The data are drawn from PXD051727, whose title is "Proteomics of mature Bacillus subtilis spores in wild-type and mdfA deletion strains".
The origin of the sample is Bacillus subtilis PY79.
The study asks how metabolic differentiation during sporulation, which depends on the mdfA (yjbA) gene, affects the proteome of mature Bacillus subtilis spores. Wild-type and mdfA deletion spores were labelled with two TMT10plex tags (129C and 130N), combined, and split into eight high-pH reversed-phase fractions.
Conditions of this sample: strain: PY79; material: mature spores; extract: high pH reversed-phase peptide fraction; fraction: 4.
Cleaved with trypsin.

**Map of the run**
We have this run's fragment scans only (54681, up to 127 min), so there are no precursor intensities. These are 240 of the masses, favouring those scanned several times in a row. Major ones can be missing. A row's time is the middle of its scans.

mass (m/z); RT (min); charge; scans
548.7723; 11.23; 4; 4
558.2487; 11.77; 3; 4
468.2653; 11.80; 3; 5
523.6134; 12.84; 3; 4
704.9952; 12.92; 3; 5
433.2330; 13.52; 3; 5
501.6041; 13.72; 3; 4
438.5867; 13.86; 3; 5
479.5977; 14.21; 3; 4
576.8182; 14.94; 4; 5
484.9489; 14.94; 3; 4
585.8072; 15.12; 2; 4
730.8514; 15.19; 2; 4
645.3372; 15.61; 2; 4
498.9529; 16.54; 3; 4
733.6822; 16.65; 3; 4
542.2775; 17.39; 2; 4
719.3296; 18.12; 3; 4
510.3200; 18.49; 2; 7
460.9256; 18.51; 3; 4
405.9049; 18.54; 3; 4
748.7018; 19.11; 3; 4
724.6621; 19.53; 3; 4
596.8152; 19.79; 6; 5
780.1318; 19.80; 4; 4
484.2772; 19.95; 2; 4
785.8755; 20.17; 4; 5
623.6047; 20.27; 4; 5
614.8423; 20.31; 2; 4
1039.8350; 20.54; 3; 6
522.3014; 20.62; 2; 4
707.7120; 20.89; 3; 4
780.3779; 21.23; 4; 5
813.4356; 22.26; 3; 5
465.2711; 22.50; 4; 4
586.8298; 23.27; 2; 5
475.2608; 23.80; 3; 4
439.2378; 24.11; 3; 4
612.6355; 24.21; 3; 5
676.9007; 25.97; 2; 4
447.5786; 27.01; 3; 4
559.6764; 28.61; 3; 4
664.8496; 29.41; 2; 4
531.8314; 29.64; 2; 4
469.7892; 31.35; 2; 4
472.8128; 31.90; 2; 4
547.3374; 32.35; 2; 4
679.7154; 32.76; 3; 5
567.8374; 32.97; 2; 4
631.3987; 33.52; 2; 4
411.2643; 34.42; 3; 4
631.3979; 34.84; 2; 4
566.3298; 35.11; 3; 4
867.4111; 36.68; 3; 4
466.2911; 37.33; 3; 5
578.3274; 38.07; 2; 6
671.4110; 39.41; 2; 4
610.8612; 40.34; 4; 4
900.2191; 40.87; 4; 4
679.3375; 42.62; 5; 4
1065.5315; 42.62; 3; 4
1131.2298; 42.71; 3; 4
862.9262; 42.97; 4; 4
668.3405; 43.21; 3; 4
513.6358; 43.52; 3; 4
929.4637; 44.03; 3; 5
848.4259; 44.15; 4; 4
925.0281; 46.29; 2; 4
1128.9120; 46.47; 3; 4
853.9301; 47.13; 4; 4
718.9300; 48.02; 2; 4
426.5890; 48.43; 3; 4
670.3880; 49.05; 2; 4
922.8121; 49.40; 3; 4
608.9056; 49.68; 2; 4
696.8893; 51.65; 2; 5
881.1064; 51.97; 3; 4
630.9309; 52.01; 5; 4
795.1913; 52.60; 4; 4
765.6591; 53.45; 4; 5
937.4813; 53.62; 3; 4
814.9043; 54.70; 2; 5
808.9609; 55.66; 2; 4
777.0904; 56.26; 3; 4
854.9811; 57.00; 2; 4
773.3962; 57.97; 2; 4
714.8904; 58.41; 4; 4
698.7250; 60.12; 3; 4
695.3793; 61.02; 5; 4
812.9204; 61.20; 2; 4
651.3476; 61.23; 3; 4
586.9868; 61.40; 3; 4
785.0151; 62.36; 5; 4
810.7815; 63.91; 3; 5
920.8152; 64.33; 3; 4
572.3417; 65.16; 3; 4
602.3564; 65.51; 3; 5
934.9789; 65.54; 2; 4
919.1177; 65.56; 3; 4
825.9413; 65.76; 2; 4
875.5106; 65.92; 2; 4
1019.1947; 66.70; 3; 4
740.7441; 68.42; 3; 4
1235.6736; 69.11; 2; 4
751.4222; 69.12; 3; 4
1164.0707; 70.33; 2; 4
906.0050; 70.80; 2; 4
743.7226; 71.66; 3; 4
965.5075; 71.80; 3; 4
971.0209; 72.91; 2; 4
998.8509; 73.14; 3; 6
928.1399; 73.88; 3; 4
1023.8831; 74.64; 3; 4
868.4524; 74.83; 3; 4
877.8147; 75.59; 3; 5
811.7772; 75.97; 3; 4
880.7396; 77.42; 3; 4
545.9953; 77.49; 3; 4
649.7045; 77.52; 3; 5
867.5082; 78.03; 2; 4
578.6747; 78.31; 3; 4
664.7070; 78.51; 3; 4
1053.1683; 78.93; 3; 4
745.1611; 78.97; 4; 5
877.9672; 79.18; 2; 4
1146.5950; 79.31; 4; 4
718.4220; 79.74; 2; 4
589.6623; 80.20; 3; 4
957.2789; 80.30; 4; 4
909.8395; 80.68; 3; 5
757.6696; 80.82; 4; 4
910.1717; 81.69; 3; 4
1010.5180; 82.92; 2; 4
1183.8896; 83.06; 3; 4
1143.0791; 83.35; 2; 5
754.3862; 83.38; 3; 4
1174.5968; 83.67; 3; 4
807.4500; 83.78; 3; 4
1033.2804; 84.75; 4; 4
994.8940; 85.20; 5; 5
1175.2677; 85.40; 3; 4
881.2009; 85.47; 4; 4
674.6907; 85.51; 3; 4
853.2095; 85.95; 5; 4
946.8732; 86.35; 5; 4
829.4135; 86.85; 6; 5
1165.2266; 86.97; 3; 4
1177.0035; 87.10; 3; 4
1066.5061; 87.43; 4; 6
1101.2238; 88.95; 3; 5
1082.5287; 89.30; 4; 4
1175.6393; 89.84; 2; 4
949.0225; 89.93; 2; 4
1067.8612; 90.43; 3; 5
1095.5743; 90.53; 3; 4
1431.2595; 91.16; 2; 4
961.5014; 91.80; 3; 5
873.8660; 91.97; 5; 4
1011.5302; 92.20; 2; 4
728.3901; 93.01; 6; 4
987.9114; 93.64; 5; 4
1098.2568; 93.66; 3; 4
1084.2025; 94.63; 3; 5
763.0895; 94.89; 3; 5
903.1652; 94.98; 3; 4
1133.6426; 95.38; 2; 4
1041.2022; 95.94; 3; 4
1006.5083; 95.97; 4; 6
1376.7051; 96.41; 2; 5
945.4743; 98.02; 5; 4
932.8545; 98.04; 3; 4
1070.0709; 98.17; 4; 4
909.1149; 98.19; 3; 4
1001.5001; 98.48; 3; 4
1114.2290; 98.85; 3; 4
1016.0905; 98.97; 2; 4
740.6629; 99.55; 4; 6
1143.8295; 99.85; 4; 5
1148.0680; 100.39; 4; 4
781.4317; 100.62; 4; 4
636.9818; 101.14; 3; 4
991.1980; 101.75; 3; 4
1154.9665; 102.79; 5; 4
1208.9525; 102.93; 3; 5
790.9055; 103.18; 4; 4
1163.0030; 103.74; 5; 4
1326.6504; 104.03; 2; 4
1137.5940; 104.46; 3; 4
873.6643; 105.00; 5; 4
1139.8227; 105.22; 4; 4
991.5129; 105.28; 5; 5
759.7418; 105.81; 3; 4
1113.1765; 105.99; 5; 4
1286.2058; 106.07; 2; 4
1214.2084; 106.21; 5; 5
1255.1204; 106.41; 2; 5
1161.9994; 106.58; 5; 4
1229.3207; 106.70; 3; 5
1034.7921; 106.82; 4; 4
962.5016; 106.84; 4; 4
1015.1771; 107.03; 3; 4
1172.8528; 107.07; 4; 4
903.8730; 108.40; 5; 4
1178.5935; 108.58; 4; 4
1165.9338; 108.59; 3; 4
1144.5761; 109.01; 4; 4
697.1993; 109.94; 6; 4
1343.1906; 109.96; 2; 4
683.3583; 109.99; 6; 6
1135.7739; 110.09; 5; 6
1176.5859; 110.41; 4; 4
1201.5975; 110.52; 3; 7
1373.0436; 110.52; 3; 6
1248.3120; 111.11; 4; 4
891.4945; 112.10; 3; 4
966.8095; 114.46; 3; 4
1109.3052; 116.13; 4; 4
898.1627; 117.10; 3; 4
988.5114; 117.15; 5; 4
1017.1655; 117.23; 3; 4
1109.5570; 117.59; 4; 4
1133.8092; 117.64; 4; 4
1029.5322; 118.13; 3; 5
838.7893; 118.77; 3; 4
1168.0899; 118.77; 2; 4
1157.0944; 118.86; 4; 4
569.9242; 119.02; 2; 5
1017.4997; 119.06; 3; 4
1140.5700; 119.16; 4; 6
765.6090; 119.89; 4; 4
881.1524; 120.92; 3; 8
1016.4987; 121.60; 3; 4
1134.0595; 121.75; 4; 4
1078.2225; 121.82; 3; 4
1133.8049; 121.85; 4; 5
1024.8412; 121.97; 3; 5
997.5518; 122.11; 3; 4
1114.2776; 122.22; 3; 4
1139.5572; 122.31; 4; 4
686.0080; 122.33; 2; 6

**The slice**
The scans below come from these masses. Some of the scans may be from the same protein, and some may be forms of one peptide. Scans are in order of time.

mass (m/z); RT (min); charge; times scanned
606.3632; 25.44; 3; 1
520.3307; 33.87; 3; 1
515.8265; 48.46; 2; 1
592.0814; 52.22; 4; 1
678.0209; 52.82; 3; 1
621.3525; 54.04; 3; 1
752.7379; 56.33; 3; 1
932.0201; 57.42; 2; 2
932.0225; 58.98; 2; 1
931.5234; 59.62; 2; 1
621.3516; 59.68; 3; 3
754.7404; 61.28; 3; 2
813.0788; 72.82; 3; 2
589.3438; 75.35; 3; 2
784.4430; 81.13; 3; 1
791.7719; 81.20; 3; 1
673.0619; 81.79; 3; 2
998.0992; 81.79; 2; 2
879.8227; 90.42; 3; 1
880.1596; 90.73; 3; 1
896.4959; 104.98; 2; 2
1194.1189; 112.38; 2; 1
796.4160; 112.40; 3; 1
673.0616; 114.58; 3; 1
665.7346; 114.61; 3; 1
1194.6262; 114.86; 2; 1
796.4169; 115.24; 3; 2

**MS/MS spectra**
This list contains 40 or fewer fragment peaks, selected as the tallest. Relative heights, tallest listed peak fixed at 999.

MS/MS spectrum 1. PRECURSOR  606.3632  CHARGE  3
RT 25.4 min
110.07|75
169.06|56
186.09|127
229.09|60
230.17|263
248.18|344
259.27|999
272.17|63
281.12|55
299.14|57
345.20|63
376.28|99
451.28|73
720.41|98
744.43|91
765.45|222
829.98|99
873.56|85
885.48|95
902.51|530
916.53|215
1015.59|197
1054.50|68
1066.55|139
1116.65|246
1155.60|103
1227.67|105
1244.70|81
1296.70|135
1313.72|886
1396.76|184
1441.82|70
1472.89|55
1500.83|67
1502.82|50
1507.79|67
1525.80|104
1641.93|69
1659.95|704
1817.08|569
Plausible peptides: {"[TMT6plex]-DQAK[TMT6plex]PVSEQK[TMT6plex]": "99%"}
Matched peaks:
110.07|75 = ?
169.06|56 = ?
186.09|127 = ?
229.09|60 = ?
230.17|263 = tag ion
248.18|344 = ?
259.27|999 = ?
272.17|63 = ?
281.12|55 = ?
299.14|57 = ?
345.20|63 = b1
376.28|99 = y1
451.28|73 = b4 2+
720.41|98 = y4
744.43|91 = ?
765.45|222 = ?
829.98|99 = ?
873.56|85 = ?
885.48|95 = ?
902.51|530 = ?
916.53|215 = y6
1015.59|197 = ?
1054.50|68 = ?
1066.55|139 = ?
1116.65|246 = ?
1155.60|103 = ?
1227.67|105 = ?
1244.70|81 = ?
1296.70|135 = ?
1313.72|886 = ?
1396.76|184 = ?
1441.82|70 = b9
1472.89|55 = y9
1500.83|67 = ?
1502.82|50 = ?
1507.79|67 = ?
1525.80|104 = ?
1641.93|69 = ?
1659.95|704 = ?
1817.08|569 = parent

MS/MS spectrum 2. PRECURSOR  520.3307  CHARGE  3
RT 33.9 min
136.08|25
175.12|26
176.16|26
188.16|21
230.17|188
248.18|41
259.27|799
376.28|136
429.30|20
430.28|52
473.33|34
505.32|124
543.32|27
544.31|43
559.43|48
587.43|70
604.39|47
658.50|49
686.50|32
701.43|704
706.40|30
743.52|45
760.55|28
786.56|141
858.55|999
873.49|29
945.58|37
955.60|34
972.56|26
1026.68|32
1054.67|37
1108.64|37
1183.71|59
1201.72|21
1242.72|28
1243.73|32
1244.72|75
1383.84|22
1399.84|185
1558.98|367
Plausible peptides: {"[TMT6plex]-K[TMT6plex]VGDPVEK[TMT6plex]": "99%"}
Matched peaks:
136.08|25 = ?
175.12|26 = ?
176.16|26 = ?
188.16|21 = ?
230.17|188 = tag ion
248.18|41 = ?
259.27|799 = ?
376.28|136 = y1
429.30|20 = ?
430.28|52 = ?
473.33|34 = ?
505.32|124 = y2
543.32|27 = ?
544.31|43 = ?
559.43|48 = a1
587.43|70 = b1
604.39|47 = y3
658.50|49 = a2
686.50|32 = b2
701.43|704 = ?
706.40|30 = ?
743.52|45 = b3
760.55|28 = ?
786.56|141 = ?
858.55|999 = b4
873.49|29 = y6
945.58|37 = ?
955.60|34 = b5
972.56|26 = y7
1026.68|32 = a6
1054.67|37 = b6
1108.64|37 = ?
1183.71|59 = b7
1201.72|21 = ?
1242.72|28 = ?
1243.73|32 = ?
1244.72|75 = ?
1383.84|22 = ?
1399.84|185 = ?
1558.98|367 = parent

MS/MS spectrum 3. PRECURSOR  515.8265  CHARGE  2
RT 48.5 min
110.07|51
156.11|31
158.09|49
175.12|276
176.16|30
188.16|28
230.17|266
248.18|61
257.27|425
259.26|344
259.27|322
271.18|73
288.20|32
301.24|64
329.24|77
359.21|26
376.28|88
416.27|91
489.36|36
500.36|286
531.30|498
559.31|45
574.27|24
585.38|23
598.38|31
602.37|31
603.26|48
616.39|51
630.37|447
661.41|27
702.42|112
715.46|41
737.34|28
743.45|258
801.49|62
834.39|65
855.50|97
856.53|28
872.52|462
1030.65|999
Plausible peptides: {"[TMT6plex]-VSDVILR": "99%"}
Matched peaks:
110.07|51 = ?
156.11|31 = ?
158.09|49 = y1-NH3
175.12|276 = y1
176.16|30 = ?
188.16|28 = ?
230.17|266 = tag ion
248.18|61 = ?
257.27|425 = ?
259.26|344 = ?
259.27|322 = ?
271.18|73 = y2-NH3
288.20|32 = y2
301.24|64 = a1
329.24|77 = b1
359.21|26 = ?
376.28|88 = ?
416.27|91 = b2
489.36|36 = ?
500.36|286 = y4
531.30|498 = b3
559.31|45 = ?
574.27|24 = ?
585.38|23 = ?
598.38|31 = ?
602.37|31 = a4
603.26|48 = ?
616.39|51 = ?
630.37|447 = b4
661.41|27 = ?
702.42|112 = y6
715.46|41 = a5
737.34|28 = ?
743.45|258 = b5
801.49|62 = ?
834.39|65 = ?
855.50|97 = ?
856.53|28 = ?
872.52|462 = ?
1030.65|999 = parent
Probable second peptide in the scan: [TMT6plex]-VSVTPPYHFDR (3+), giving 574.27 -> y4, 616.39 -> b4, 737.34 -> y5, 834.39 -> y6

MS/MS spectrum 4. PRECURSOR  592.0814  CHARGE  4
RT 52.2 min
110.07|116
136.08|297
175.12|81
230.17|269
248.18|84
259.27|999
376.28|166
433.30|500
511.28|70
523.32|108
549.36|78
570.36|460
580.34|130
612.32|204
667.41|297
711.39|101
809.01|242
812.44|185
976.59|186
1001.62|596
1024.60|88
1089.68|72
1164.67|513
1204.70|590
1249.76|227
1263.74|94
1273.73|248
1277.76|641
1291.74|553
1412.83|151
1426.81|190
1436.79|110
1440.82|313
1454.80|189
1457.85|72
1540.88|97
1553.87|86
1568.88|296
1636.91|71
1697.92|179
Plausible peptides: {"[TMT6plex]-K[TMT6plex]YPEIDSYVTVTAQHR": "99%"}
Matched peaks:
110.07|116 = Imm-H
136.08|297 = Imm-Y
175.12|81 = y1
230.17|269 = tag ion
248.18|84 = ?
259.27|999 = ?
376.28|166 = ?
433.30|500 = ?
511.28|70 = y4
523.32|108 = ?
549.36|78 = ?
570.36|460 = ?
580.34|130 = ?
612.32|204 = y5
667.41|297 = ?
711.39|101 = y6
809.01|242 = ?
812.44|185 = y7
976.59|186 = b4
1001.62|596 = ?
1024.60|88 = ?
1089.68|72 = b5
1164.67|513 = ?
1204.70|590 = b6
1249.76|227 = ?
1263.74|94 = a7
1273.73|248 = b7-H2O
1277.76|641 = ?
1291.74|553 = b7
1412.83|151 = ?
1426.81|190 = a8
1436.79|110 = b8-H2O
1440.82|313 = ?
1454.80|189 = b8
1457.85|72 = ?
1540.88|97 = ?
1553.87|86 = b9
1568.88|296 = ?
1636.91|71 = b10-H2O
1697.92|179 = ?
Probable second peptide in the scan: [TMT6plex]-EGLK[TMT6plex]DYLYQEPHGK[TMT6plex] (4+), giving 376.28 -> y1, 433.30 -> y2, 570.36 -> y3, 667.41 -> y4, 1164.67 -> b6, 1277.76 -> b7, 1440.82 -> b8, 1568.88 -> b9, 1697.92 -> b10

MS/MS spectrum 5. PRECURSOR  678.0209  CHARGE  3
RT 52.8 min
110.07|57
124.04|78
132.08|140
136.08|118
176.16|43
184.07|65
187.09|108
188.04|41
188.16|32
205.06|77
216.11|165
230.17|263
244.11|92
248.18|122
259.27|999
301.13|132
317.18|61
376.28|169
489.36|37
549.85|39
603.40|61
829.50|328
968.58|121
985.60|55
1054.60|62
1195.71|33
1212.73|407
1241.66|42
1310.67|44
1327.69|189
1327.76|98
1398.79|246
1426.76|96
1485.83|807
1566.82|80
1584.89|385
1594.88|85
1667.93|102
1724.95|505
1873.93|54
Plausible peptides: {"GWGM[Oxidation]VSADNIRPENLK[TMT6plex]": "99%"}
Matched peaks:
110.07|57 = ?
124.04|78 = ?
132.08|140 = ?
136.08|118 = ?
176.16|43 = ?
184.07|65 = ?
187.09|108 = ?
188.04|41 = ?
188.16|32 = ?
205.06|77 = internal-GM[Oxidation]
216.11|165 = a2
230.17|263 = tag ion
244.11|92 = b2
248.18|122 = ?
259.27|999 = ?
301.13|132 = b3
317.18|61 = ?
376.28|169 = y1
489.36|37 = y2
549.85|39 = y7 2+
603.40|61 = y3
829.50|328 = y5
968.58|121 = y6-NH3
985.60|55 = y6
1054.60|62 = ?
1195.71|33 = y8-NH3
1212.73|407 = y8
1241.66|42 = ?
1310.67|44 = ?
1327.69|189 = ?
1327.76|98 = y9
1398.79|246 = y10
1426.76|96 = ?
1485.83|807 = y11
1566.82|80 = ?
1584.89|385 = y12
1594.88|85 = ?
1667.93|102 = y13-CH4SO
1724.95|505 = y14-CH4SO
1873.93|54 = ?

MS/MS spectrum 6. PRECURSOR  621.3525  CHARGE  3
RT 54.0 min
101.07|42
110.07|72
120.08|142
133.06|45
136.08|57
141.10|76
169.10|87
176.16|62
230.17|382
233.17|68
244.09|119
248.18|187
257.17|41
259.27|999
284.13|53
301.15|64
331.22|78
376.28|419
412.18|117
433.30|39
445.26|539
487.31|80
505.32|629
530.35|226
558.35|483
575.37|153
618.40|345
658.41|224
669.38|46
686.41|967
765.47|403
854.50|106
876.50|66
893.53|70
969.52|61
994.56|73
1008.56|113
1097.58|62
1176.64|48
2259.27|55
Plausible peptides: {"[TMT6plex]-TNLQPAN[Deamidated]QFIEK[TMT6plex]": "99%"}
Matched peaks:
101.07|42 = Imm-Q
110.07|72 = ?
120.08|142 = Imm-F
133.06|45 = ?
136.08|57 = ?
141.10|76 = internal-PA-CO
169.10|87 = internal-PA
176.16|62 = ?
230.17|382 = tag ion
233.17|68 = ?
244.09|119 = internal-N[Deamidated]Q
248.18|187 = ?
257.17|41 = ?
259.27|999 = ?
284.13|53 = internal-PAN[Deamidated]
301.15|64 = ?
331.22|78 = b1
376.28|419 = y1
412.18|117 = internal-QPAN[Deamidated]
433.30|39 = ?
445.26|539 = b2
487.31|80 = y2-H2O
505.32|629 = y2
530.35|226 = a3
558.35|483 = b3
575.37|153 = ?
618.40|345 = y3
658.41|224 = a4
669.38|46 = b4-NH3
686.41|967 = b4
765.47|403 = y4
854.50|106 = b6
876.50|66 = y5-NH3
893.53|70 = y5
969.52|61 = b7
994.56|73 = ?
1008.56|113 = y6
1097.58|62 = b8
1176.64|48 = y8
2259.27|55 = ?

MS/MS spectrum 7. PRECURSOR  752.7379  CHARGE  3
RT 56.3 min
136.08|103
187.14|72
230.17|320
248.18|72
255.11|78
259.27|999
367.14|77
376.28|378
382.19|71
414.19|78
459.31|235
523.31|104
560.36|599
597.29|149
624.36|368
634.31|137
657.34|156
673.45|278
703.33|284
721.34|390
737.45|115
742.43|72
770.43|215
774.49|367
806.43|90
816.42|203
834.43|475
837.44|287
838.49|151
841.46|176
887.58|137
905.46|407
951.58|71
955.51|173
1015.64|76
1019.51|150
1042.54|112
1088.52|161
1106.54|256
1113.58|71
Plausible peptides: {"[TMT6plex]-M[Oxidation]QESLANSAQLTITM[Oxidation]K[TMT6plex]": "99%"}
Matched peaks:
136.08|103 = ?
187.14|72 = ?
230.17|320 = tag ion
248.18|72 = ?
255.11|78 = ?
259.27|999 = ?
367.14|77 = ?
376.28|378 = y1
382.19|71 = ?
414.19|78 = ?
459.31|235 = y2-CH4SO
523.31|104 = y2
560.36|599 = y3-CH4SO
597.29|149 = ?
624.36|368 = y3
634.31|137 = b3
657.34|156 = b4-CH4SO
673.45|278 = y4-CH4SO
703.33|284 = b4-H2O
721.34|390 = b4
737.45|115 = y4
742.43|72 = ?
770.43|215 = b5-CH4SO
774.49|367 = y5-CH4SO
806.43|90 = a5
816.42|203 = b5-H2O
834.43|475 = b5
837.44|287 = ?
838.49|151 = y5
841.46|176 = b6-CH4SO
887.58|137 = y6-CH4SO
905.46|407 = b6
951.58|71 = y6
955.51|173 = b7-CH4SO
1015.64|76 = y7-CH4SO
1019.51|150 = b7
1042.54|112 = b8-CH4SO
1088.52|161 = b8-H2O
1106.54|256 = b8
1113.58|71 = b9-CH4SO

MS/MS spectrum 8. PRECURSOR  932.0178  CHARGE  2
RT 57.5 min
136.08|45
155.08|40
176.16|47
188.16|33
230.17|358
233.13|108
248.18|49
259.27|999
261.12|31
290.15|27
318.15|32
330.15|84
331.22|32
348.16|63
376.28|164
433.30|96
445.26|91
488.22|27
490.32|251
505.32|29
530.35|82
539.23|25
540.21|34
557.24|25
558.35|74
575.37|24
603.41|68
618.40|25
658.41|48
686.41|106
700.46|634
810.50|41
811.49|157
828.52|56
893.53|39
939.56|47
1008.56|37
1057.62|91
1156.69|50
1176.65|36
Plausible peptides: {"[TMT6plex]-TNLQPAN[Deamidated]QFIEK[TMT6plex] via the M+1 peak": "85%"}
Matched peaks:
136.08|45 = ?
155.08|40 = ?
176.16|47 = ?
188.16|33 = ?
230.17|358 = tag ion
233.13|108 = ?
248.18|49 = ?
259.27|999 = ?
261.12|31 = ?
290.15|27 = ?
318.15|32 = ?
330.15|84 = ?
331.22|32 = b1
348.16|63 = ?
376.28|164 = y1
433.30|96 = ?
445.26|91 = b2
488.22|27 = ?
490.32|251 = ?
505.32|29 = y2
530.35|82 = a3
539.23|25 = ?
540.21|34 = ?
557.24|25 = ?
558.35|74 = b3
575.37|24 = ?
603.41|68 = ?
618.40|25 = y3
658.41|48 = a4
686.41|106 = b4
700.46|634 = ?
810.50|41 = ?
811.49|157 = ?
828.52|56 = ?
893.53|39 = y5
939.56|47 = ?
1008.56|37 = y6
1057.62|91 = ?
1156.69|50 = ?
1176.65|36 = y8

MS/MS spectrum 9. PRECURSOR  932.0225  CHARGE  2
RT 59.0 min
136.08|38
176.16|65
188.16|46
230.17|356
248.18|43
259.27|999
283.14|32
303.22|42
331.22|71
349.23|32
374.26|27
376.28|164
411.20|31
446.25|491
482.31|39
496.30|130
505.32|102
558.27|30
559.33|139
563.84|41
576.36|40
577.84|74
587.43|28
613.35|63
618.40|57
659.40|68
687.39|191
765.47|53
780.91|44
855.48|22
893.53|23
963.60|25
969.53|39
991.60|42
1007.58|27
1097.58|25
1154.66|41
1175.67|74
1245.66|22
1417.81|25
Plausible peptides: {"[TMT6plex]-TN[Deamidated]LQPANQFIEK[TMT6plex] via the M+1 peak": "90%"}
Matched peaks:
136.08|38 = ?
176.16|65 = ?
188.16|46 = ?
230.17|356 = tag ion
248.18|43 = ?
259.27|999 = ?
283.14|32 = internal-PAN
303.22|42 = a1
331.22|71 = b1
349.23|32 = ?
374.26|27 = ?
376.28|164 = y1
411.20|31 = internal-QPAN
446.25|491 = b2
482.31|39 = ?
496.30|130 = ?
505.32|102 = y2
558.27|30 = internal-PANQF
559.33|139 = b3
563.84|41 = ?
576.36|40 = ?
577.84|74 = ?
587.43|28 = ?
613.35|63 = ?
618.40|57 = y3
659.40|68 = a4
687.39|191 = b4
765.47|53 = y4
780.91|44 = ?
855.48|22 = b6
893.53|23 = y5
963.60|25 = ?
969.53|39 = b7
991.60|42 = ?
1007.58|27 = y6
1097.58|25 = b8
1154.66|41 = ?
1175.67|74 = y8
1245.66|22 = ?
1417.81|25 = ?

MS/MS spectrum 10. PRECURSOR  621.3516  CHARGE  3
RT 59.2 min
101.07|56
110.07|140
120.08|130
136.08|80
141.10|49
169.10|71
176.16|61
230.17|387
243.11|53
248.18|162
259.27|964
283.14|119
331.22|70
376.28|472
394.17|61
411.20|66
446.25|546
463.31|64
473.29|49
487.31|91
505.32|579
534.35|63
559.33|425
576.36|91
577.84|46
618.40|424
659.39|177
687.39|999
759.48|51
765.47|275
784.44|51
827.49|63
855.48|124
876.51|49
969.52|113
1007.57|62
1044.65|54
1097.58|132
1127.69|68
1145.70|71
The same precursor as scan 6, but 5 min later. A modification may sit on another residue here, which would move the fragments between the two sites. The peaks in common include that scan's b1, b7, b8, y1, y2, y3 and y4.
Plausible peptides: {"[TMT6plex]-TN[Deamidated]LQPANQFIEK[TMT6plex]": "99%"}
Matched peaks:
101.07|56 = Imm-Q
110.07|140 = ?
120.08|130 = Imm-F
136.08|80 = ?
141.10|49 = internal-PA-CO
169.10|71 = internal-PA
176.16|61 = ?
230.17|387 = tag ion
243.11|53 = internal-NQ
248.18|162 = ?
259.27|964 = ?
283.14|119 = internal-PAN
331.22|70 = b1
376.28|472 = y1
394.17|61 = ?
411.20|66 = internal-QPAN
446.25|546 = b2
463.31|64 = ?
473.29|49 = ?
487.31|91 = y2-H2O
505.32|579 = y2
534.35|63 = ?
559.33|425 = b3
576.36|91 = ?
577.84|46 = ?
618.40|424 = y3
659.39|177 = a4
687.39|999 = b4
759.48|51 = ?
765.47|275 = y4
784.44|51 = b5
827.49|63 = a6
855.48|124 = b6
876.51|49 = y5-NH3
969.52|113 = b7
1007.57|62 = y6
1044.65|54 = ?
1097.58|132 = b8
1127.69|68 = ?
1145.70|71 = ?

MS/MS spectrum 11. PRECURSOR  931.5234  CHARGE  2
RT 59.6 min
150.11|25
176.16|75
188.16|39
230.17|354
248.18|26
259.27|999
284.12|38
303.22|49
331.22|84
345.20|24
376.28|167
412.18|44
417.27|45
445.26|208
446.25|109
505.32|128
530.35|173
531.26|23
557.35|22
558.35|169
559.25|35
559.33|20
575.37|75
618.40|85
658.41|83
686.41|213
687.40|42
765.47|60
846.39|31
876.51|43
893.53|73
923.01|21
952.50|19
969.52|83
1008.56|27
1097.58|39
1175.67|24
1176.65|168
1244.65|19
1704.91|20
The same neutral mass as scan 10, at another charge and at about the same time. A modification may sit on another residue here, which would move the fragments between the two sites. The peaks in common include that scan's b1, b7, b8, y1, y2, y3 and y4.
Plausible peptides: {"[TMT6plex]-TNLQPAN[Deamidated]QFIEK[TMT6plex]": "99%"}
Matched peaks:
150.11|25 = ?
176.16|75 = ?
188.16|39 = ?
230.17|354 = tag ion
248.18|26 = ?
259.27|999 = ?
284.12|38 = internal-PAN[Deamidated]
303.22|49 = a1
331.22|84 = b1
345.20|24 = ?
376.28|167 = y1
412.18|44 = internal-QPAN[Deamidated]
417.27|45 = a2
445.26|208 = b2
446.25|109 = ?
505.32|128 = y2
530.35|173 = a3
531.26|23 = ?
557.35|22 = ?
558.35|169 = b3
559.25|35 = internal-PAN[Deamidated]QF
559.33|20 = ?
575.37|75 = ?
618.40|85 = y3
658.41|83 = a4
686.41|213 = b4
687.40|42 = ?
765.47|60 = y4
846.39|31 = ?
876.51|43 = y5-NH3
893.53|73 = y5
923.01|21 = parent-NH3 2+
952.50|19 = b7-NH3
969.52|83 = b7
1008.56|27 = y6
1097.58|39 = b8
1175.67|24 = ?
1176.65|168 = y8
1244.65|19 = b9
1704.91|20 = ?

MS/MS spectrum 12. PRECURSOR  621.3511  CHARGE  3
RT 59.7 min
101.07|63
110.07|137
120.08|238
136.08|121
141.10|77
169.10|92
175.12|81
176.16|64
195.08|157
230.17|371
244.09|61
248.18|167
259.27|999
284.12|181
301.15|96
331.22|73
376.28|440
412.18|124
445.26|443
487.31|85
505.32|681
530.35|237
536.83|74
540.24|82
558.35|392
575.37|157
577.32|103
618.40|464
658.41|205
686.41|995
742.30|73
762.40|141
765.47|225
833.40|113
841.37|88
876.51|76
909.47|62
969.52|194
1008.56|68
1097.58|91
Same neutral mass as scan 11, at another charge and at about the same time. Shared peaks include that scan's b4, b7, b8, y1, y2, y3, y4 and y6.
Plausible peptides: {"[TMT6plex]-TNLQPAN[Deamidated]QFIEK[TMT6plex]": "98%"}
Matched peaks:
101.07|63 = Imm-Q
110.07|137 = ?
120.08|238 = Imm-F
136.08|121 = ?
141.10|77 = internal-PA-CO
169.10|92 = internal-PA
175.12|81 = ?
176.16|64 = ?
195.08|157 = ?
230.17|371 = tag ion
244.09|61 = internal-N[Deamidated]Q
248.18|167 = ?
259.27|999 = ?
284.12|181 = internal-PAN[Deamidated]
301.15|96 = ?
331.22|73 = b1
376.28|440 = y1
412.18|124 = internal-QPAN[Deamidated]
445.26|443 = b2
487.31|85 = y2-H2O
505.32|681 = y2
530.35|237 = a3
536.83|74 = ?
540.24|82 = ?
558.35|392 = b3
575.37|157 = ?
577.32|103 = ?
618.40|464 = y3
658.41|205 = a4
686.41|995 = b4
742.30|73 = ?
762.40|141 = ?
765.47|225 = y4
833.40|113 = ?
841.37|88 = ?
876.51|76 = y5-NH3
909.47|62 = ?
969.52|194 = b7
1008.56|68 = y6
1097.58|91 = b8

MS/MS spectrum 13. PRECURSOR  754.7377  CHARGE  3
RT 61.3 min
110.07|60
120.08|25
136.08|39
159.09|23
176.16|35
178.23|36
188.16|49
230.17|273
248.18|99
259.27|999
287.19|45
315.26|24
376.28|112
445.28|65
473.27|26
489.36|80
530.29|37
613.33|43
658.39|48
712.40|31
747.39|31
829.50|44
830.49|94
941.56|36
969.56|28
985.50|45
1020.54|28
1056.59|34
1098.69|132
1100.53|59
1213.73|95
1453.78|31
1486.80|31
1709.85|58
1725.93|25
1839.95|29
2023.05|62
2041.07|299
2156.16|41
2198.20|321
Relative to scan 5, the neutral mass is about 230.15 Da heavier. Shared peaks include scan 5's y1, y2 and y5.
Plausible peptides: {"[TMT6plex]-GWGM[Oxidation]VSADN[Deamidated]IRPENLK[TMT6plex]": "80%", "[TMT6plex]-GWGM[Oxidation]VSADNIRPEN[Deamidated]LK[TMT6plex]": "15%"}
Same sequence; the site is what is uncertain.
Matched peaks (first sequence):
110.07|60 = ?
120.08|25 = ?
136.08|39 = ?
159.09|23 = Imm-W
176.16|35 = ?
178.23|36 = ?
188.16|49 = ?
230.17|273 = tag ion
248.18|99 = ?
259.27|999 = ?
287.19|45 = b1
315.26|24 = ?
376.28|112 = y1
445.28|65 = a2
473.27|26 = b2
489.36|80 = y2
530.29|37 = b3
613.33|43 = b4-CH4SO
658.39|48 = ?
712.40|31 = b5-CH4SO
747.39|31 = ?
829.50|44 = y5
830.49|94 = ?
941.56|36 = ?
969.56|28 = ?
985.50|45 = ?
1020.54|28 = ?
1056.59|34 = ?
1098.69|132 = y7
1100.53|59 = b9-CH4SO
1213.73|95 = ?
1453.78|31 = ?
1486.80|31 = ?
1709.85|58 = b14-CH4SO
1725.93|25 = y14-CH4SO
1839.95|29 = ?
2023.05|62 = ?
2041.07|299 = ?
2156.16|41 = ?
2198.20|321 = ?

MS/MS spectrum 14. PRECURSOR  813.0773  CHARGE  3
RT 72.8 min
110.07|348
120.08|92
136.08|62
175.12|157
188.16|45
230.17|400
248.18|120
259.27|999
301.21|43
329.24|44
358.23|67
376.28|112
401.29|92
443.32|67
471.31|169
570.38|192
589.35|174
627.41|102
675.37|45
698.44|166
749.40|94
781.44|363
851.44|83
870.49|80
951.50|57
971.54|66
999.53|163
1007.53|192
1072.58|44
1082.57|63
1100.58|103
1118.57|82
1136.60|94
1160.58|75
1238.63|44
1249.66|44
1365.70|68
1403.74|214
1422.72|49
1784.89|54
Plausible peptides: {"[TMT6plex]-AGLVGADGETHQGVFDIAFM[Oxidation]R via the M+1 peak": "99%"}
Matched peaks:
110.07|348 = Imm-H
120.08|92 = Imm-F
136.08|62 = ?
175.12|157 = y1
188.16|45 = ?
230.17|400 = tag ion
248.18|120 = ?
259.27|999 = ?
301.21|43 = b1
329.24|44 = ?
358.23|67 = b2
376.28|112 = ?
401.29|92 = ?
443.32|67 = a3
471.31|169 = b3
570.38|192 = b4
589.35|174 = y5-CH4SO
627.41|102 = b5
675.37|45 = ?
698.44|166 = b6
749.40|94 = ?
781.44|363 = ?
851.44|83 = y7-CH4SO
870.49|80 = b8
951.50|57 = ?
971.54|66 = a9
999.53|163 = b9
1007.53|192 = y9-CH4SO
1072.58|44 = a10
1082.57|63 = b10-H2O
1100.58|103 = b10
1118.57|82 = ?
1136.60|94 = ?
1160.58|75 = ?
1238.63|44 = ?
1249.66|44 = ?
1365.70|68 = b12
1403.74|214 = ?
1422.72|49 = b13
1784.89|54 = ?

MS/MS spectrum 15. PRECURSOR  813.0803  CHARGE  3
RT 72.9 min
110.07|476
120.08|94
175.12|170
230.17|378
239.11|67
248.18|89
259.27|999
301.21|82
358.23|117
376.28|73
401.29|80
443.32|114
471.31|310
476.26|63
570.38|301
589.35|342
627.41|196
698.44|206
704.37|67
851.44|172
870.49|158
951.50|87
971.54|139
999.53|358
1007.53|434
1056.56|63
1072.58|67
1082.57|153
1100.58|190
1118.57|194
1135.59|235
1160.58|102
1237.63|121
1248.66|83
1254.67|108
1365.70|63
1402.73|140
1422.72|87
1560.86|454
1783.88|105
Plausible peptides: {"[TMT6plex]-AGLVGADGETHQGVFDIAFM[Oxidation]R via the M+1 peak": "99%"}
Matched peaks:
110.07|476 = Imm-H
120.08|94 = Imm-F
175.12|170 = y1
230.17|378 = tag ion
239.11|67 = internal-TH
248.18|89 = ?
259.27|999 = ?
301.21|82 = b1
358.23|117 = b2
376.28|73 = ?
401.29|80 = ?
443.32|114 = a3
471.31|310 = b3
476.26|63 = y4-CH4SO
570.38|301 = b4
589.35|342 = y5-CH4SO
627.41|196 = b5
698.44|206 = b6
704.37|67 = y6-CH4SO
851.44|172 = y7-CH4SO
870.49|158 = b8
951.50|87 = ?
971.54|139 = a9
999.53|358 = b9
1007.53|434 = y9-CH4SO
1056.56|63 = ?
1072.58|67 = a10
1082.57|153 = b10-H2O
1100.58|190 = b10
1118.57|194 = ?
1135.59|235 = y10-CH4SO
1160.58|102 = ?
1237.63|121 = ?
1248.66|83 = ?
1254.67|108 = ?
1365.70|63 = b12
1402.73|140 = ?
1422.72|87 = b13
1560.86|454 = ?
1783.88|105 = b16

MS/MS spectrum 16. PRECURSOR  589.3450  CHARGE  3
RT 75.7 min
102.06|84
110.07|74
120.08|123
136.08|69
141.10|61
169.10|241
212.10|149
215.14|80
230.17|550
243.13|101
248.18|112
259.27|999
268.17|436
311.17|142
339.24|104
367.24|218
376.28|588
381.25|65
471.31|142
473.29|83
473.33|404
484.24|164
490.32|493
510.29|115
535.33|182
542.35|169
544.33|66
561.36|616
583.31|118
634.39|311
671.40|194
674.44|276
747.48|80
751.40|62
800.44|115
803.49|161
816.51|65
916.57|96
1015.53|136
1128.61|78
Plausible peptides: {"TDPAVVPAVIEIANK[TMT6plex]": "99%"}
Matched peaks:
102.06|84 = Imm-E
110.07|74 = ?
120.08|123 = ?
136.08|69 = ?
141.10|61 = ?
169.10|241 = ?
212.10|149 = ?
215.14|80 = ?
230.17|550 = tag ion
243.13|101 = ?
248.18|112 = ?
259.27|999 = ?
268.17|436 = internal-PAV
311.17|142 = ?
339.24|104 = ?
367.24|218 = internal-PAVV
376.28|588 = y1
381.25|65 = internal-PAVI
471.31|142 = ?
473.29|83 = y2-NH3
473.33|404 = ?
484.24|164 = b5
490.32|493 = y2
510.29|115 = internal-PAVIE
535.33|182 = y8-NH3 2+
542.35|169 = ?
544.33|66 = y3-NH3
561.36|616 = y3
583.31|118 = b6
634.39|311 = ?
671.40|194 = ?
674.44|276 = y4
747.48|80 = ?
751.40|62 = b8
800.44|115 = ?
803.49|161 = y5
816.51|65 = ?
916.57|96 = y6
1015.53|136 = ?
1128.61|78 = ?

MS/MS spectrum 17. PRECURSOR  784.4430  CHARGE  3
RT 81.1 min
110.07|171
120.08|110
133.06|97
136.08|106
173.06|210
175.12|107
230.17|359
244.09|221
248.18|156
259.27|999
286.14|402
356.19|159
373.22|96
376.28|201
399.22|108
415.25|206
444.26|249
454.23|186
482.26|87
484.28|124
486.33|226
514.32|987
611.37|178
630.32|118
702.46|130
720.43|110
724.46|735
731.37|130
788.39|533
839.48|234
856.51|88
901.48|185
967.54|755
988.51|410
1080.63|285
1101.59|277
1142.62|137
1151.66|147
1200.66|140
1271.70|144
Plausible peptides: {"[TMT6plex]-ANVPLDQIAVLSIGTGEAPTR": "99%"}
Matched peaks:
110.07|171 = ?
120.08|110 = ?
133.06|97 = ?
136.08|106 = ?
173.06|210 = ?
175.12|107 = y1
230.17|359 = tag ion
244.09|221 = internal-DQ
248.18|156 = ?
259.27|999 = ?
286.14|402 = ?
356.19|159 = y3-NH3
373.22|96 = y3
376.28|201 = ?
399.22|108 = ?
415.25|206 = b2
444.26|249 = y4
454.23|186 = internal-PLDQ
482.26|87 = ?
484.28|124 = ?
486.33|226 = a3
514.32|987 = b3
611.37|178 = b4
630.32|118 = y6
702.46|130 = ?
720.43|110 = ?
724.46|735 = b5
731.37|130 = y7
788.39|533 = y8
839.48|234 = b6
856.51|88 = ?
901.48|185 = y9
967.54|755 = b7
988.51|410 = y10
1080.63|285 = b8
1101.59|277 = y11
1142.62|137 = ?
1151.66|147 = b9
1200.66|140 = y12
1271.70|144 = y13

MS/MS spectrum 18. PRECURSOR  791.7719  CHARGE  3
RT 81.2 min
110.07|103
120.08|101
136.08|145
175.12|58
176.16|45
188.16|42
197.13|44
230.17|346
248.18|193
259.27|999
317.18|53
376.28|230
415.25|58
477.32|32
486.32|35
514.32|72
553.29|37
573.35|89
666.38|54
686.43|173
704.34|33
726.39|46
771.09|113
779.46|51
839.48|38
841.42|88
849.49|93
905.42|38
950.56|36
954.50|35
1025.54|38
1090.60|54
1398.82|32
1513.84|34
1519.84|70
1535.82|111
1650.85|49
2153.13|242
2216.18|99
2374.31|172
Plausible peptides: {"[TMT6plex]-ANVPLDQIAVLSIGTGEAPTR with a sodium ion in place of a proton (+21.982 Da); the site is not settled": "20%", "[TMT6plex]-FFTFSIRAAHM[Oxidation]NINTK[TMT6plex] via the M+1 peak": "10%"}
The evidence is split between these peptides.
Matched peaks (first sequence):
110.07|103 = ?
120.08|101 = ?
136.08|145 = ?
175.12|58 = y1
176.16|45 = ?
188.16|42 = ?
197.13|44 = ?
230.17|346 = tag ion
248.18|193 = ?
259.27|999 = ?
317.18|53 = ?
376.28|230 = ?
415.25|58 = b2
477.32|32 = ?
486.32|35 = a3
514.32|72 = b3
553.29|37 = ?
573.35|89 = ?
666.38|54 = ?
686.43|173 = ?
704.34|33 = ?
726.39|46 = ?
771.09|113 = ?
779.46|51 = ?
839.48|38 = ?
841.42|88 = ?
849.49|93 = ?
905.42|38 = ?
950.56|36 = ?
954.50|35 = ?
1025.54|38 = ?
1090.60|54 = ?
1398.82|32 = ?
1513.84|34 = ?
1519.84|70 = ?
1535.82|111 = ?
1650.85|49 = ?
2153.13|242 = ?
2216.18|99 = ?
2374.31|172 = ?

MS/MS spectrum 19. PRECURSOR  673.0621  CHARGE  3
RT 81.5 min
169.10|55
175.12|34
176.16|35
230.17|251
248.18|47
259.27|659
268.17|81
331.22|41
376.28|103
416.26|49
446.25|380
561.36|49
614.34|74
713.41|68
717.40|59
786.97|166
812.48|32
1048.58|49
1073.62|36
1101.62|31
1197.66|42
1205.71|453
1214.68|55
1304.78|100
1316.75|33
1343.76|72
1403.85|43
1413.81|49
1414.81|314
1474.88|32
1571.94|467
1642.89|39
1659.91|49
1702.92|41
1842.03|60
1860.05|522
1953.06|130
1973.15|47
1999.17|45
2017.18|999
Plausible peptides: unidentified

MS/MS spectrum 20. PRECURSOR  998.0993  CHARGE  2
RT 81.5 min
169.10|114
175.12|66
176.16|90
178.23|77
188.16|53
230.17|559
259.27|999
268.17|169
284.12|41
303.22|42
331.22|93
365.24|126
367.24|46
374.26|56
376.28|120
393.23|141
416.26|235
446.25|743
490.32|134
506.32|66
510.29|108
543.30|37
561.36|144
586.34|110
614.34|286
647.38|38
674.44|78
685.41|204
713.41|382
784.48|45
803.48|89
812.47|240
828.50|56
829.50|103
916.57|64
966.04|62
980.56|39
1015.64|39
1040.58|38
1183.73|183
Against scan 16, the neutral mass is about 229.17 Da heavier. Recurring here: that scan's y1, y2, y3, y4, y5 and y6. Moved by the same mass: that scan's b5 to 713.41, b6 to 812.47, b8 to 980.56.
Plausible peptides: {"[TMT6plex]-TDPAVVPAVIEIANK[TMT6plex]": "99%"}
Matched peaks:
169.10|114 = internal-PA
175.12|66 = ?
176.16|90 = ?
178.23|77 = ?
188.16|53 = ?
230.17|559 = tag ion
259.27|999 = ?
268.17|169 = internal-PAV
284.12|41 = internal-DPA
303.22|42 = a1
331.22|93 = b1
365.24|126 = ?
367.24|46 = internal-PAVV
374.26|56 = ?
376.28|120 = y1
393.23|141 = ?
416.26|235 = ?
446.25|743 = b2
490.32|134 = y2
506.32|66 = ?
510.29|108 = internal-PAVIE
543.30|37 = b3
561.36|144 = y3
586.34|110 = a4
614.34|286 = b4
647.38|38 = ?
674.44|78 = y4
685.41|204 = a5
713.41|382 = b5
784.48|45 = a6
803.48|89 = y5
812.47|240 = b6
828.50|56 = ?
829.50|103 = ?
916.57|64 = y6
966.04|62 = ?
980.56|39 = b8
1015.64|39 = y7
1040.58|38 = ?
1183.73|183 = y9

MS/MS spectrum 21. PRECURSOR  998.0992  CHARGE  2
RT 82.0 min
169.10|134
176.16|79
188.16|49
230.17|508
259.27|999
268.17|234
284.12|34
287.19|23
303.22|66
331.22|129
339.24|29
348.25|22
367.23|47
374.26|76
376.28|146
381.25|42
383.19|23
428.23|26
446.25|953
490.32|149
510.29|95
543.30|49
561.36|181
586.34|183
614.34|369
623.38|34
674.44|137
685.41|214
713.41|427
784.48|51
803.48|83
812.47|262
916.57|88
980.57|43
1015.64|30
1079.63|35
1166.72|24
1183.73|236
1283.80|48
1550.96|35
Same precursor as scan 20. Shared peaks include that scan's y1, y2, y3, y4, y5, y6, y7 and y9.
Plausible peptides: {"[TMT6plex]-TDPAVVPAVIEIANK[TMT6plex]": "99%"}
Matched peaks:
169.10|134 = internal-PA
176.16|79 = ?
188.16|49 = ?
230.17|508 = tag ion
259.27|999 = ?
268.17|234 = internal-PAV
284.12|34 = internal-DPA
287.19|23 = ?
303.22|66 = a1
331.22|129 = b1
339.24|29 = ?
348.25|22 = ?
367.23|47 = internal-PAVV
374.26|76 = ?
376.28|146 = y1
381.25|42 = internal-PAVI
383.19|23 = internal-DPAV
428.23|26 = b2-H2O
446.25|953 = b2
490.32|149 = y2
510.29|95 = internal-PAVIE
543.30|49 = b3
561.36|181 = y3
586.34|183 = a4
614.34|369 = b4
623.38|34 = internal-PAVIEI
674.44|137 = y4
685.41|214 = a5
713.41|427 = b5
784.48|51 = a6
803.48|83 = y5
812.47|262 = b6
916.57|88 = y6
980.57|43 = b8
1015.64|30 = y7
1079.63|35 = b9
1166.72|24 = ?
1183.73|236 = y9
1283.80|48 = ?
1550.96|35 = ?

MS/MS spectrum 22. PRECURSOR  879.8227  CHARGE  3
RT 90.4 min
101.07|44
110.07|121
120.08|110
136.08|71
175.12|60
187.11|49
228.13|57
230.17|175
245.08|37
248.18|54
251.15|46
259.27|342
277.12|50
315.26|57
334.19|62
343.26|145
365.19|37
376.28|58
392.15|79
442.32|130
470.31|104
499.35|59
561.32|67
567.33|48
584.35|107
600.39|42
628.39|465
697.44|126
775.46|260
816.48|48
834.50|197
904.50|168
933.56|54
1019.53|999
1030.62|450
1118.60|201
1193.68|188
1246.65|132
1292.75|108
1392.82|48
Plausible peptides: {"[TMT6plex]-IVGEFEDVQVVYPVHLNPVVR": "99%"}
Matched peaks:
101.07|44 = Imm-Q
110.07|121 = Imm-H
120.08|110 = Imm-F
136.08|71 = Imm-Y
175.12|60 = y1
187.11|49 = ?
228.13|57 = internal-VQ
230.17|175 = tag ion
245.08|37 = internal-ED
248.18|54 = ?
251.15|46 = internal-HL
259.27|342 = ?
277.12|50 = internal-EF
315.26|57 = a1
334.19|62 = internal-PVH
343.26|145 = b1
365.19|37 = internal-HLN
376.28|58 = ?
392.15|79 = internal-FED
442.32|130 = b2
470.31|104 = y4
499.35|59 = b3
561.32|67 = internal-PVHLN
567.33|48 = y5-NH3
584.35|107 = y5
600.39|42 = a4
628.39|465 = b4
697.44|126 = y6
775.46|260 = b5
816.48|48 = ?
834.50|197 = y7
904.50|168 = b6
933.56|54 = y8
1019.53|999 = b7
1030.62|450 = y9
1118.60|201 = b8
1193.68|188 = y10
1246.65|132 = b9
1292.75|108 = y11
1392.82|48 = ?

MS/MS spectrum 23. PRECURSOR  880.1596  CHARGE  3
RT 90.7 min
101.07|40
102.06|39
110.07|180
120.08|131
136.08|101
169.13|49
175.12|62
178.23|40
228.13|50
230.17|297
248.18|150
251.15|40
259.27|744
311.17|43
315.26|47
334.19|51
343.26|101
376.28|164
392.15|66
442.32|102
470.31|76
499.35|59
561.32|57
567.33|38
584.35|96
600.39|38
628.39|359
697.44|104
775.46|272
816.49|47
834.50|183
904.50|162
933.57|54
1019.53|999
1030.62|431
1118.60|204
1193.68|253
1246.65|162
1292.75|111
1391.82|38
Plausible peptides: {"[TMT6plex]-IVGEFEDVQVVYPVHLNPVVR via the M+1 peak": "99%"}
Matched peaks:
101.07|40 = Imm-Q
102.06|39 = Imm-E
110.07|180 = Imm-H
120.08|131 = Imm-F
136.08|101 = Imm-Y
169.13|49 = ?
175.12|62 = y1
178.23|40 = ?
228.13|50 = internal-VQ
230.17|297 = tag ion
248.18|150 = ?
251.15|40 = internal-HL
259.27|744 = ?
311.17|43 = internal-NPV
315.26|47 = a1
334.19|51 = internal-PVH
343.26|101 = b1
376.28|164 = ?
392.15|66 = internal-FED
442.32|102 = b2
470.31|76 = y4
499.35|59 = b3
561.32|57 = internal-PVHLN
567.33|38 = y5-NH3
584.35|96 = y5
600.39|38 = a4
628.39|359 = b4
697.44|104 = y6
775.46|272 = b5
816.49|47 = ?
834.50|183 = y7
904.50|162 = b6
933.57|54 = y8
1019.53|999 = b7
1030.62|431 = y9
1118.60|204 = b8
1193.68|253 = y10
1246.65|162 = b9
1292.75|111 = y11
1391.82|38 = y12

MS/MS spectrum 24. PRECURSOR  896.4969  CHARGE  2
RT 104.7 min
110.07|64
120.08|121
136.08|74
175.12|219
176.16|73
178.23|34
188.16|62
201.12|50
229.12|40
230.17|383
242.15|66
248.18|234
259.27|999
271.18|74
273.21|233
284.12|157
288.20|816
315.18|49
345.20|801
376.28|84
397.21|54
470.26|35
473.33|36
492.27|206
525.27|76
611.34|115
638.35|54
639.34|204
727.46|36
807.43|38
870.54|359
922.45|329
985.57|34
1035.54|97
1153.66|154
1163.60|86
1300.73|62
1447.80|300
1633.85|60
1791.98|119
Plausible peptides: {"[TMT6plex]-N[Deamidated]FFPADLQLIDLR": "99%"}
Matched peaks:
110.07|64 = ?
120.08|121 = Imm-F
136.08|74 = ?
175.12|219 = y1
176.16|73 = ?
178.23|34 = ?
188.16|62 = ?
201.12|50 = internal-DL-CO
229.12|40 = internal-DL
230.17|383 = tag ion
242.15|66 = internal-LQ
248.18|234 = ?
259.27|999 = ?
271.18|74 = y2-NH3
273.21|233 = ?
284.12|157 = internal-PAD
288.20|816 = y2
315.18|49 = ?
345.20|801 = b1
376.28|84 = ?
397.21|54 = internal-PADL
470.26|35 = internal-DLQL
473.33|36 = ?
492.27|206 = b2
525.27|76 = internal-PADLQ
611.34|115 = a3
638.35|54 = internal-PADLQL
639.34|204 = b3
727.46|36 = ?
807.43|38 = b5
870.54|359 = y7
922.45|329 = b6
985.57|34 = y8
1035.54|97 = b7
1153.66|154 = y10
1163.60|86 = b8
1300.73|62 = y11
1447.80|300 = y12
1633.85|60 = ?
1791.98|119 = parent

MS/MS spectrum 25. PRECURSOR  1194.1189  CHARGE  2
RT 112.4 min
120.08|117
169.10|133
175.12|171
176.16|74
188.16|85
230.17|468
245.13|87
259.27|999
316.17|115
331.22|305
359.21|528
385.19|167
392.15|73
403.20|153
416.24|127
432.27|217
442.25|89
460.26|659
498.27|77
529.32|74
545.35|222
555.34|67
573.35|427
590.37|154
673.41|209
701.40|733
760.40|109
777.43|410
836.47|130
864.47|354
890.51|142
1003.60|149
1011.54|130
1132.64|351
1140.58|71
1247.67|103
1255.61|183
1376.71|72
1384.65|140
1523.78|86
Plausible peptides: {"[TMT6plex]-ETLQYFEDEILPAFSISR": "99%"}
Matched peaks:
120.08|117 = Imm-F
169.10|133 = internal-PA
175.12|171 = y1
176.16|74 = ?
188.16|85 = ?
230.17|468 = tag ion
245.13|87 = y2-NH3
259.27|999 = ?
316.17|115 = internal-PAF
331.22|305 = a1
359.21|528 = b1
385.19|167 = ?
392.15|73 = internal-FED
403.20|153 = internal-PAFS
416.24|127 = ?
432.27|217 = a2
442.25|89 = b2-H2O
460.26|659 = b2
498.27|77 = ?
529.32|74 = ?
545.35|222 = a3
555.34|67 = b3-H2O
573.35|427 = b3
590.37|154 = ?
673.41|209 = a4
701.40|733 = b4
760.40|109 = y7-NH3
777.43|410 = y7
836.47|130 = a5
864.47|354 = b5
890.51|142 = y8
1003.60|149 = y9
1011.54|130 = b6
1132.64|351 = y10
1140.58|71 = b7
1247.67|103 = y11
1255.61|183 = b8
1376.71|72 = y12
1384.65|140 = b9
1523.78|86 = y13

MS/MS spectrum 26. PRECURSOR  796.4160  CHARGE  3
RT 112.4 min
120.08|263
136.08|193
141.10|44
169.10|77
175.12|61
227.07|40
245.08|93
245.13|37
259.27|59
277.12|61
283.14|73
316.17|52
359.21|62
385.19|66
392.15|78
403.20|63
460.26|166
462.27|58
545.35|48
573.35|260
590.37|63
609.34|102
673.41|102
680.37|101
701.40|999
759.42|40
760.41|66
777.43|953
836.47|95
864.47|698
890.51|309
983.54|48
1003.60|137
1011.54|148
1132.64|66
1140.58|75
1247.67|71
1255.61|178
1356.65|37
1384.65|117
Same neutral mass as scan 25, in a different charge state and at about the same time. Recurring here: that scan's b8, b9, y1, y7, y8, y9, y10 and y11.
Plausible peptides: {"[TMT6plex]-ETLQYFEDEILPAFSISR": "99%"}
Matched peaks:
120.08|263 = Imm-F
136.08|193 = Imm-Y
141.10|44 = internal-PA-CO
169.10|77 = internal-PA
175.12|61 = y1
227.07|40 = internal-ED-H2O
245.08|93 = internal-ED
245.13|37 = y2-NH3
259.27|59 = ?
277.12|61 = internal-FE
283.14|73 = ?
316.17|52 = internal-PAF
359.21|62 = b1
385.19|66 = ?
392.15|78 = internal-FED
403.20|63 = internal-PAFS
460.26|166 = b2
462.27|58 = y4
545.35|48 = a3
573.35|260 = b3
590.37|63 = ?
609.34|102 = y5
673.41|102 = a4
680.37|101 = y6
701.40|999 = b4
759.42|40 = y7-H2O
760.41|66 = y7-NH3
777.43|953 = y7
836.47|95 = a5
864.47|698 = b5
890.51|309 = y8
983.54|48 = a6
1003.60|137 = y9
1011.54|148 = b6
1132.64|66 = y10
1140.58|75 = b7
1247.67|71 = y11
1255.61|178 = b8
1356.65|37 = a9
1384.65|117 = b9

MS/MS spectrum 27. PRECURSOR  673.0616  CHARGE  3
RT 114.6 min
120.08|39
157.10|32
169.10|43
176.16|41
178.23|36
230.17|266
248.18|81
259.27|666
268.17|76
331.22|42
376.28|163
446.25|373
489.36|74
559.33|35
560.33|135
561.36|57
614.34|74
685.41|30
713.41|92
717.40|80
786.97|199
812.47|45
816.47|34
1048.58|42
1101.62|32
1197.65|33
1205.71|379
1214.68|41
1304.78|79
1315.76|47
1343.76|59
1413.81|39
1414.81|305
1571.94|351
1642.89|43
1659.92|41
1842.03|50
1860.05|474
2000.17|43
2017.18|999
Plausible peptides: unidentified

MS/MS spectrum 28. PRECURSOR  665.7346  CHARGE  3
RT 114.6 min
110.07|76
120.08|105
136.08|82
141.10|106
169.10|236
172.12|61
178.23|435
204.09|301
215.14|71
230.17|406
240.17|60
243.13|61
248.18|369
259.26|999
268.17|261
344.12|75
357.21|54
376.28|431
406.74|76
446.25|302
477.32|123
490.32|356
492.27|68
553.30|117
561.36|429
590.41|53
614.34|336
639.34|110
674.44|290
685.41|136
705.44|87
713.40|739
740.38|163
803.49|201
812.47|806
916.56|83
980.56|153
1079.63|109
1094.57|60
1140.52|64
The same neutral mass as scan 21, at another charge, but 33 min later. Shared peaks include that scan's b8, b9, y1, y2, y3, y4, y5 and y6.
Plausible peptides: {"[TMT6plex]-TDPAVVPAVIEIANK[TMT6plex]": "99%"}
Matched peaks:
110.07|76 = ?
120.08|105 = ?
136.08|82 = ?
141.10|106 = internal-PA-CO
169.10|236 = internal-PA
172.12|61 = ?
178.23|435 = ?
204.09|301 = ?
215.14|71 = internal-IE-CO
230.17|406 = tag ion
240.17|60 = ?
243.13|61 = internal-IE
248.18|369 = ?
259.26|999 = ?
268.17|261 = internal-PAV
344.12|75 = ?
357.21|54 = ?
376.28|431 = y1
406.74|76 = ?
446.25|302 = b2
477.32|123 = ?
490.32|356 = y2
492.27|68 = ?
553.30|117 = ?
561.36|429 = y3
590.41|53 = ?
614.34|336 = b4
639.34|110 = ?
674.44|290 = y4
685.41|136 = a5
705.44|87 = ?
713.40|739 = b5
740.38|163 = ?
803.49|201 = y5
812.47|806 = b6
916.56|83 = y6
980.56|153 = b8
1079.63|109 = b9
1094.57|60 = ?
1140.52|64 = ?

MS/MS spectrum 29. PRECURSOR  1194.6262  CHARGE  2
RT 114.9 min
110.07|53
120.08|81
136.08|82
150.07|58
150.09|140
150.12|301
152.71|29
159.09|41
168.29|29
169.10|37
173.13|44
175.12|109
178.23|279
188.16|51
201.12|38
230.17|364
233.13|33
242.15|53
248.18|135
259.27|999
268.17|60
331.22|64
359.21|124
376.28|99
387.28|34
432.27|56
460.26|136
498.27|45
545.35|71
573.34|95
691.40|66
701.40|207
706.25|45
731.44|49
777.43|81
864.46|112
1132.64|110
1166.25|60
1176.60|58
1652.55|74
Plausible peptides: {"[TMT6plex]-ETLQYFEDEILPAFSISR via the M+1 peak": "90%"}
Matched peaks:
110.07|53 = ?
120.08|81 = Imm-F
136.08|82 = Imm-Y
150.07|58 = ?
150.09|140 = ?
150.12|301 = ?
152.71|29 = ?
159.09|41 = ?
168.29|29 = ?
169.10|37 = ?
173.13|44 = ?
175.12|109 = y1
178.23|279 = ?
188.16|51 = ?
201.12|38 = ?
230.17|364 = tag ion
233.13|33 = ?
242.15|53 = ?
248.18|135 = ?
259.27|999 = ?
268.17|60 = ?
331.22|64 = a1
359.21|124 = b1
376.28|99 = ?
387.28|34 = ?
432.27|56 = a2
460.26|136 = b2
498.27|45 = ?
545.35|71 = a3
573.34|95 = b3
691.40|66 = ?
701.40|207 = b4
706.25|45 = ?
731.44|49 = ?
777.43|81 = y7
864.46|112 = b5
1132.64|110 = y10
1166.25|60 = ?
1176.60|58 = ?
1652.55|74 = ?

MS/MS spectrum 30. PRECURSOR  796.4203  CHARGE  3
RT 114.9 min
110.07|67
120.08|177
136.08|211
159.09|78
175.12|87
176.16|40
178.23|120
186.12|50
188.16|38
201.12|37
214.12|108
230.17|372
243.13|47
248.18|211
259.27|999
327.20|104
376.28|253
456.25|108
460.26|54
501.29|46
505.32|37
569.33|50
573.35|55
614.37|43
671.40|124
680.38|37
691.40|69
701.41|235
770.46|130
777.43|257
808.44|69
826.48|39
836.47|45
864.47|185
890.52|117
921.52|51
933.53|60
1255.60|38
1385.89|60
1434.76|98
The same precursor as scan 26, but 3 min later. The peaks in common include scan 26's b2, b3, b4, b5, y1, y6, y7 and y8.
Plausible peptides: {"[TMT6plex]-ETLQYFEDEILPAFSISR": "90%"}
Matched peaks:
110.07|67 = ?
120.08|177 = Imm-F
136.08|211 = Imm-Y
159.09|78 = ?
175.12|87 = y1
176.16|40 = ?
178.23|120 = ?
186.12|50 = ?
188.16|38 = ?
201.12|37 = ?
214.12|108 = ?
230.17|372 = tag ion
243.13|47 = ?
248.18|211 = ?
259.27|999 = ?
327.20|104 = ?
376.28|253 = ?
456.25|108 = ?
460.26|54 = b2
501.29|46 = ?
505.32|37 = ?
569.33|50 = ?
573.35|55 = b3
614.37|43 = ?
671.40|124 = ?
680.38|37 = y6
691.40|69 = ?
701.41|235 = b4
770.46|130 = ?
777.43|257 = y7
808.44|69 = ?
826.48|39 = ?
836.47|45 = a5
864.47|185 = b5
890.52|117 = y8
921.52|51 = ?
933.53|60 = ?
1255.60|38 = ?
1385.89|60 = ?
1434.76|98 = ?

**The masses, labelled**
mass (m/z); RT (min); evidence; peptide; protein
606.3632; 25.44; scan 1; [TMT6plex]-DQAK[TMT6plex]PVSEQK[TMT6plex]; acoC
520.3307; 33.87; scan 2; [TMT6plex]-K[TMT6plex]VGDPVEK[TMT6plex]; acoC
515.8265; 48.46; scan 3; [TMT6plex]-VSDVILR; cotR
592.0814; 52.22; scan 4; [TMT6plex]-K[TMT6plex]YPEIDSYVTVTAQHR; mnaA
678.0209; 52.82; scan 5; GWGM[Oxidation]VSADNIRPENLK[TMT6plex]; cotR
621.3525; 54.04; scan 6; [TMT6plex]-TNLQPAN[Deamidated]QFIEK[TMT6plex]; cotR
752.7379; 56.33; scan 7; [TMT6plex]-M[Oxidation]QESLANSAQLTITM[Oxidation]K[TMT6plex]; acoC
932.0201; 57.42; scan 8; [TMT6plex]-TNLQPAN[Deamidated]QFIEK[TMT6plex] via the M+1 peak; cotR
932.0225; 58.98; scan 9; [TMT6plex]-TN[Deamidated]LQPANQFIEK[TMT6plex] via the M+1 peak; cotR
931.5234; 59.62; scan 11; [TMT6plex]-TNLQPAN[Deamidated]QFIEK[TMT6plex]; cotR
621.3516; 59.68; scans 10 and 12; [TMT6plex]-TN[Deamidated]LQPANQFIEK[TMT6plex]; cotR
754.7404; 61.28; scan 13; [TMT6plex]-GWGM[Oxidation]VSADN[Deamidated]IRPENLK[TMT6plex] (site uncertain); cotR
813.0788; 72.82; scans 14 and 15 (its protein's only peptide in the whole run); [TMT6plex]-AGLVGADGETHQGVFDIAFM[Oxidation]R via the M+1 peak; dxs (rests on one peptide)
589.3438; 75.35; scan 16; TDPAVVPAVIEIANK[TMT6plex]; cotR
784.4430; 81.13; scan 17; [TMT6plex]-ANVPLDQIAVLSIGTGEAPTR; cotR
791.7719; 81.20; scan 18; [TMT6plex]-ANVPLDQIAVLSIGTGEAPTR, carrying a sodium ion in place of a proton (+21.982 Da) at an undetermined site (only a guess); cotR, if the peptide is right
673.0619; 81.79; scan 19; unlabelled; -
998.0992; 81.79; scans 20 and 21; [TMT6plex]-TDPAVVPAVIEIANK[TMT6plex]; cotR
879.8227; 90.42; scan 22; [TMT6plex]-IVGEFEDVQVVYPVHLNPVVR; mnaA
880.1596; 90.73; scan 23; [TMT6plex]-IVGEFEDVQVVYPVHLNPVVR via the M+1 peak; mnaA
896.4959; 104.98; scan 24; [TMT6plex]-N[Deamidated]FFPADLQLIDLR; cotR
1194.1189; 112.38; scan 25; [TMT6plex]-ETLQYFEDEILPAFSISR; cotR
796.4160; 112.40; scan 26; [TMT6plex]-ETLQYFEDEILPAFSISR; cotR
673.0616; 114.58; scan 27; unlabelled; -
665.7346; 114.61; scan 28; [TMT6plex]-TDPAVVPAVIEIANK[TMT6plex]; cotR
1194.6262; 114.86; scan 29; [TMT6plex]-ETLQYFEDEILPAFSISR via the M+1 peak; cotR
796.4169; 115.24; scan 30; [TMT6plex]-ETLQYFEDEILPAFSISR; cotR

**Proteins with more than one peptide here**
- Scans 1, 2 and 7: 3 peptides of Dihydrolipoyllysine-residue acetyltransferase component of acetoin cleaving system (acoC, O31550). These scans cover residues 25-32, 161-170 and 187-202 of its 398 residues.
- Scans 3, 5, 6, 8, 9, 10, 11, 12, 13, 16, 17, 20, 21, 24, 25, 26, 28, 29 and 30: 7 peptides of Putative sporulation hydrolase CotR (cotR, O06996). These scans cover residues 61-78, 99-111, 147-153, 189-209, 216-231 and 289-315 of its 320 residues. Scan 18 may belong here too.
- Scans 4, 22 and 23: 2 peptides of UDP-N-acetylglucosamine 2-epimerase (mnaA, P39131). These scans cover residues 28-43 and 226-246 of its 380 residues.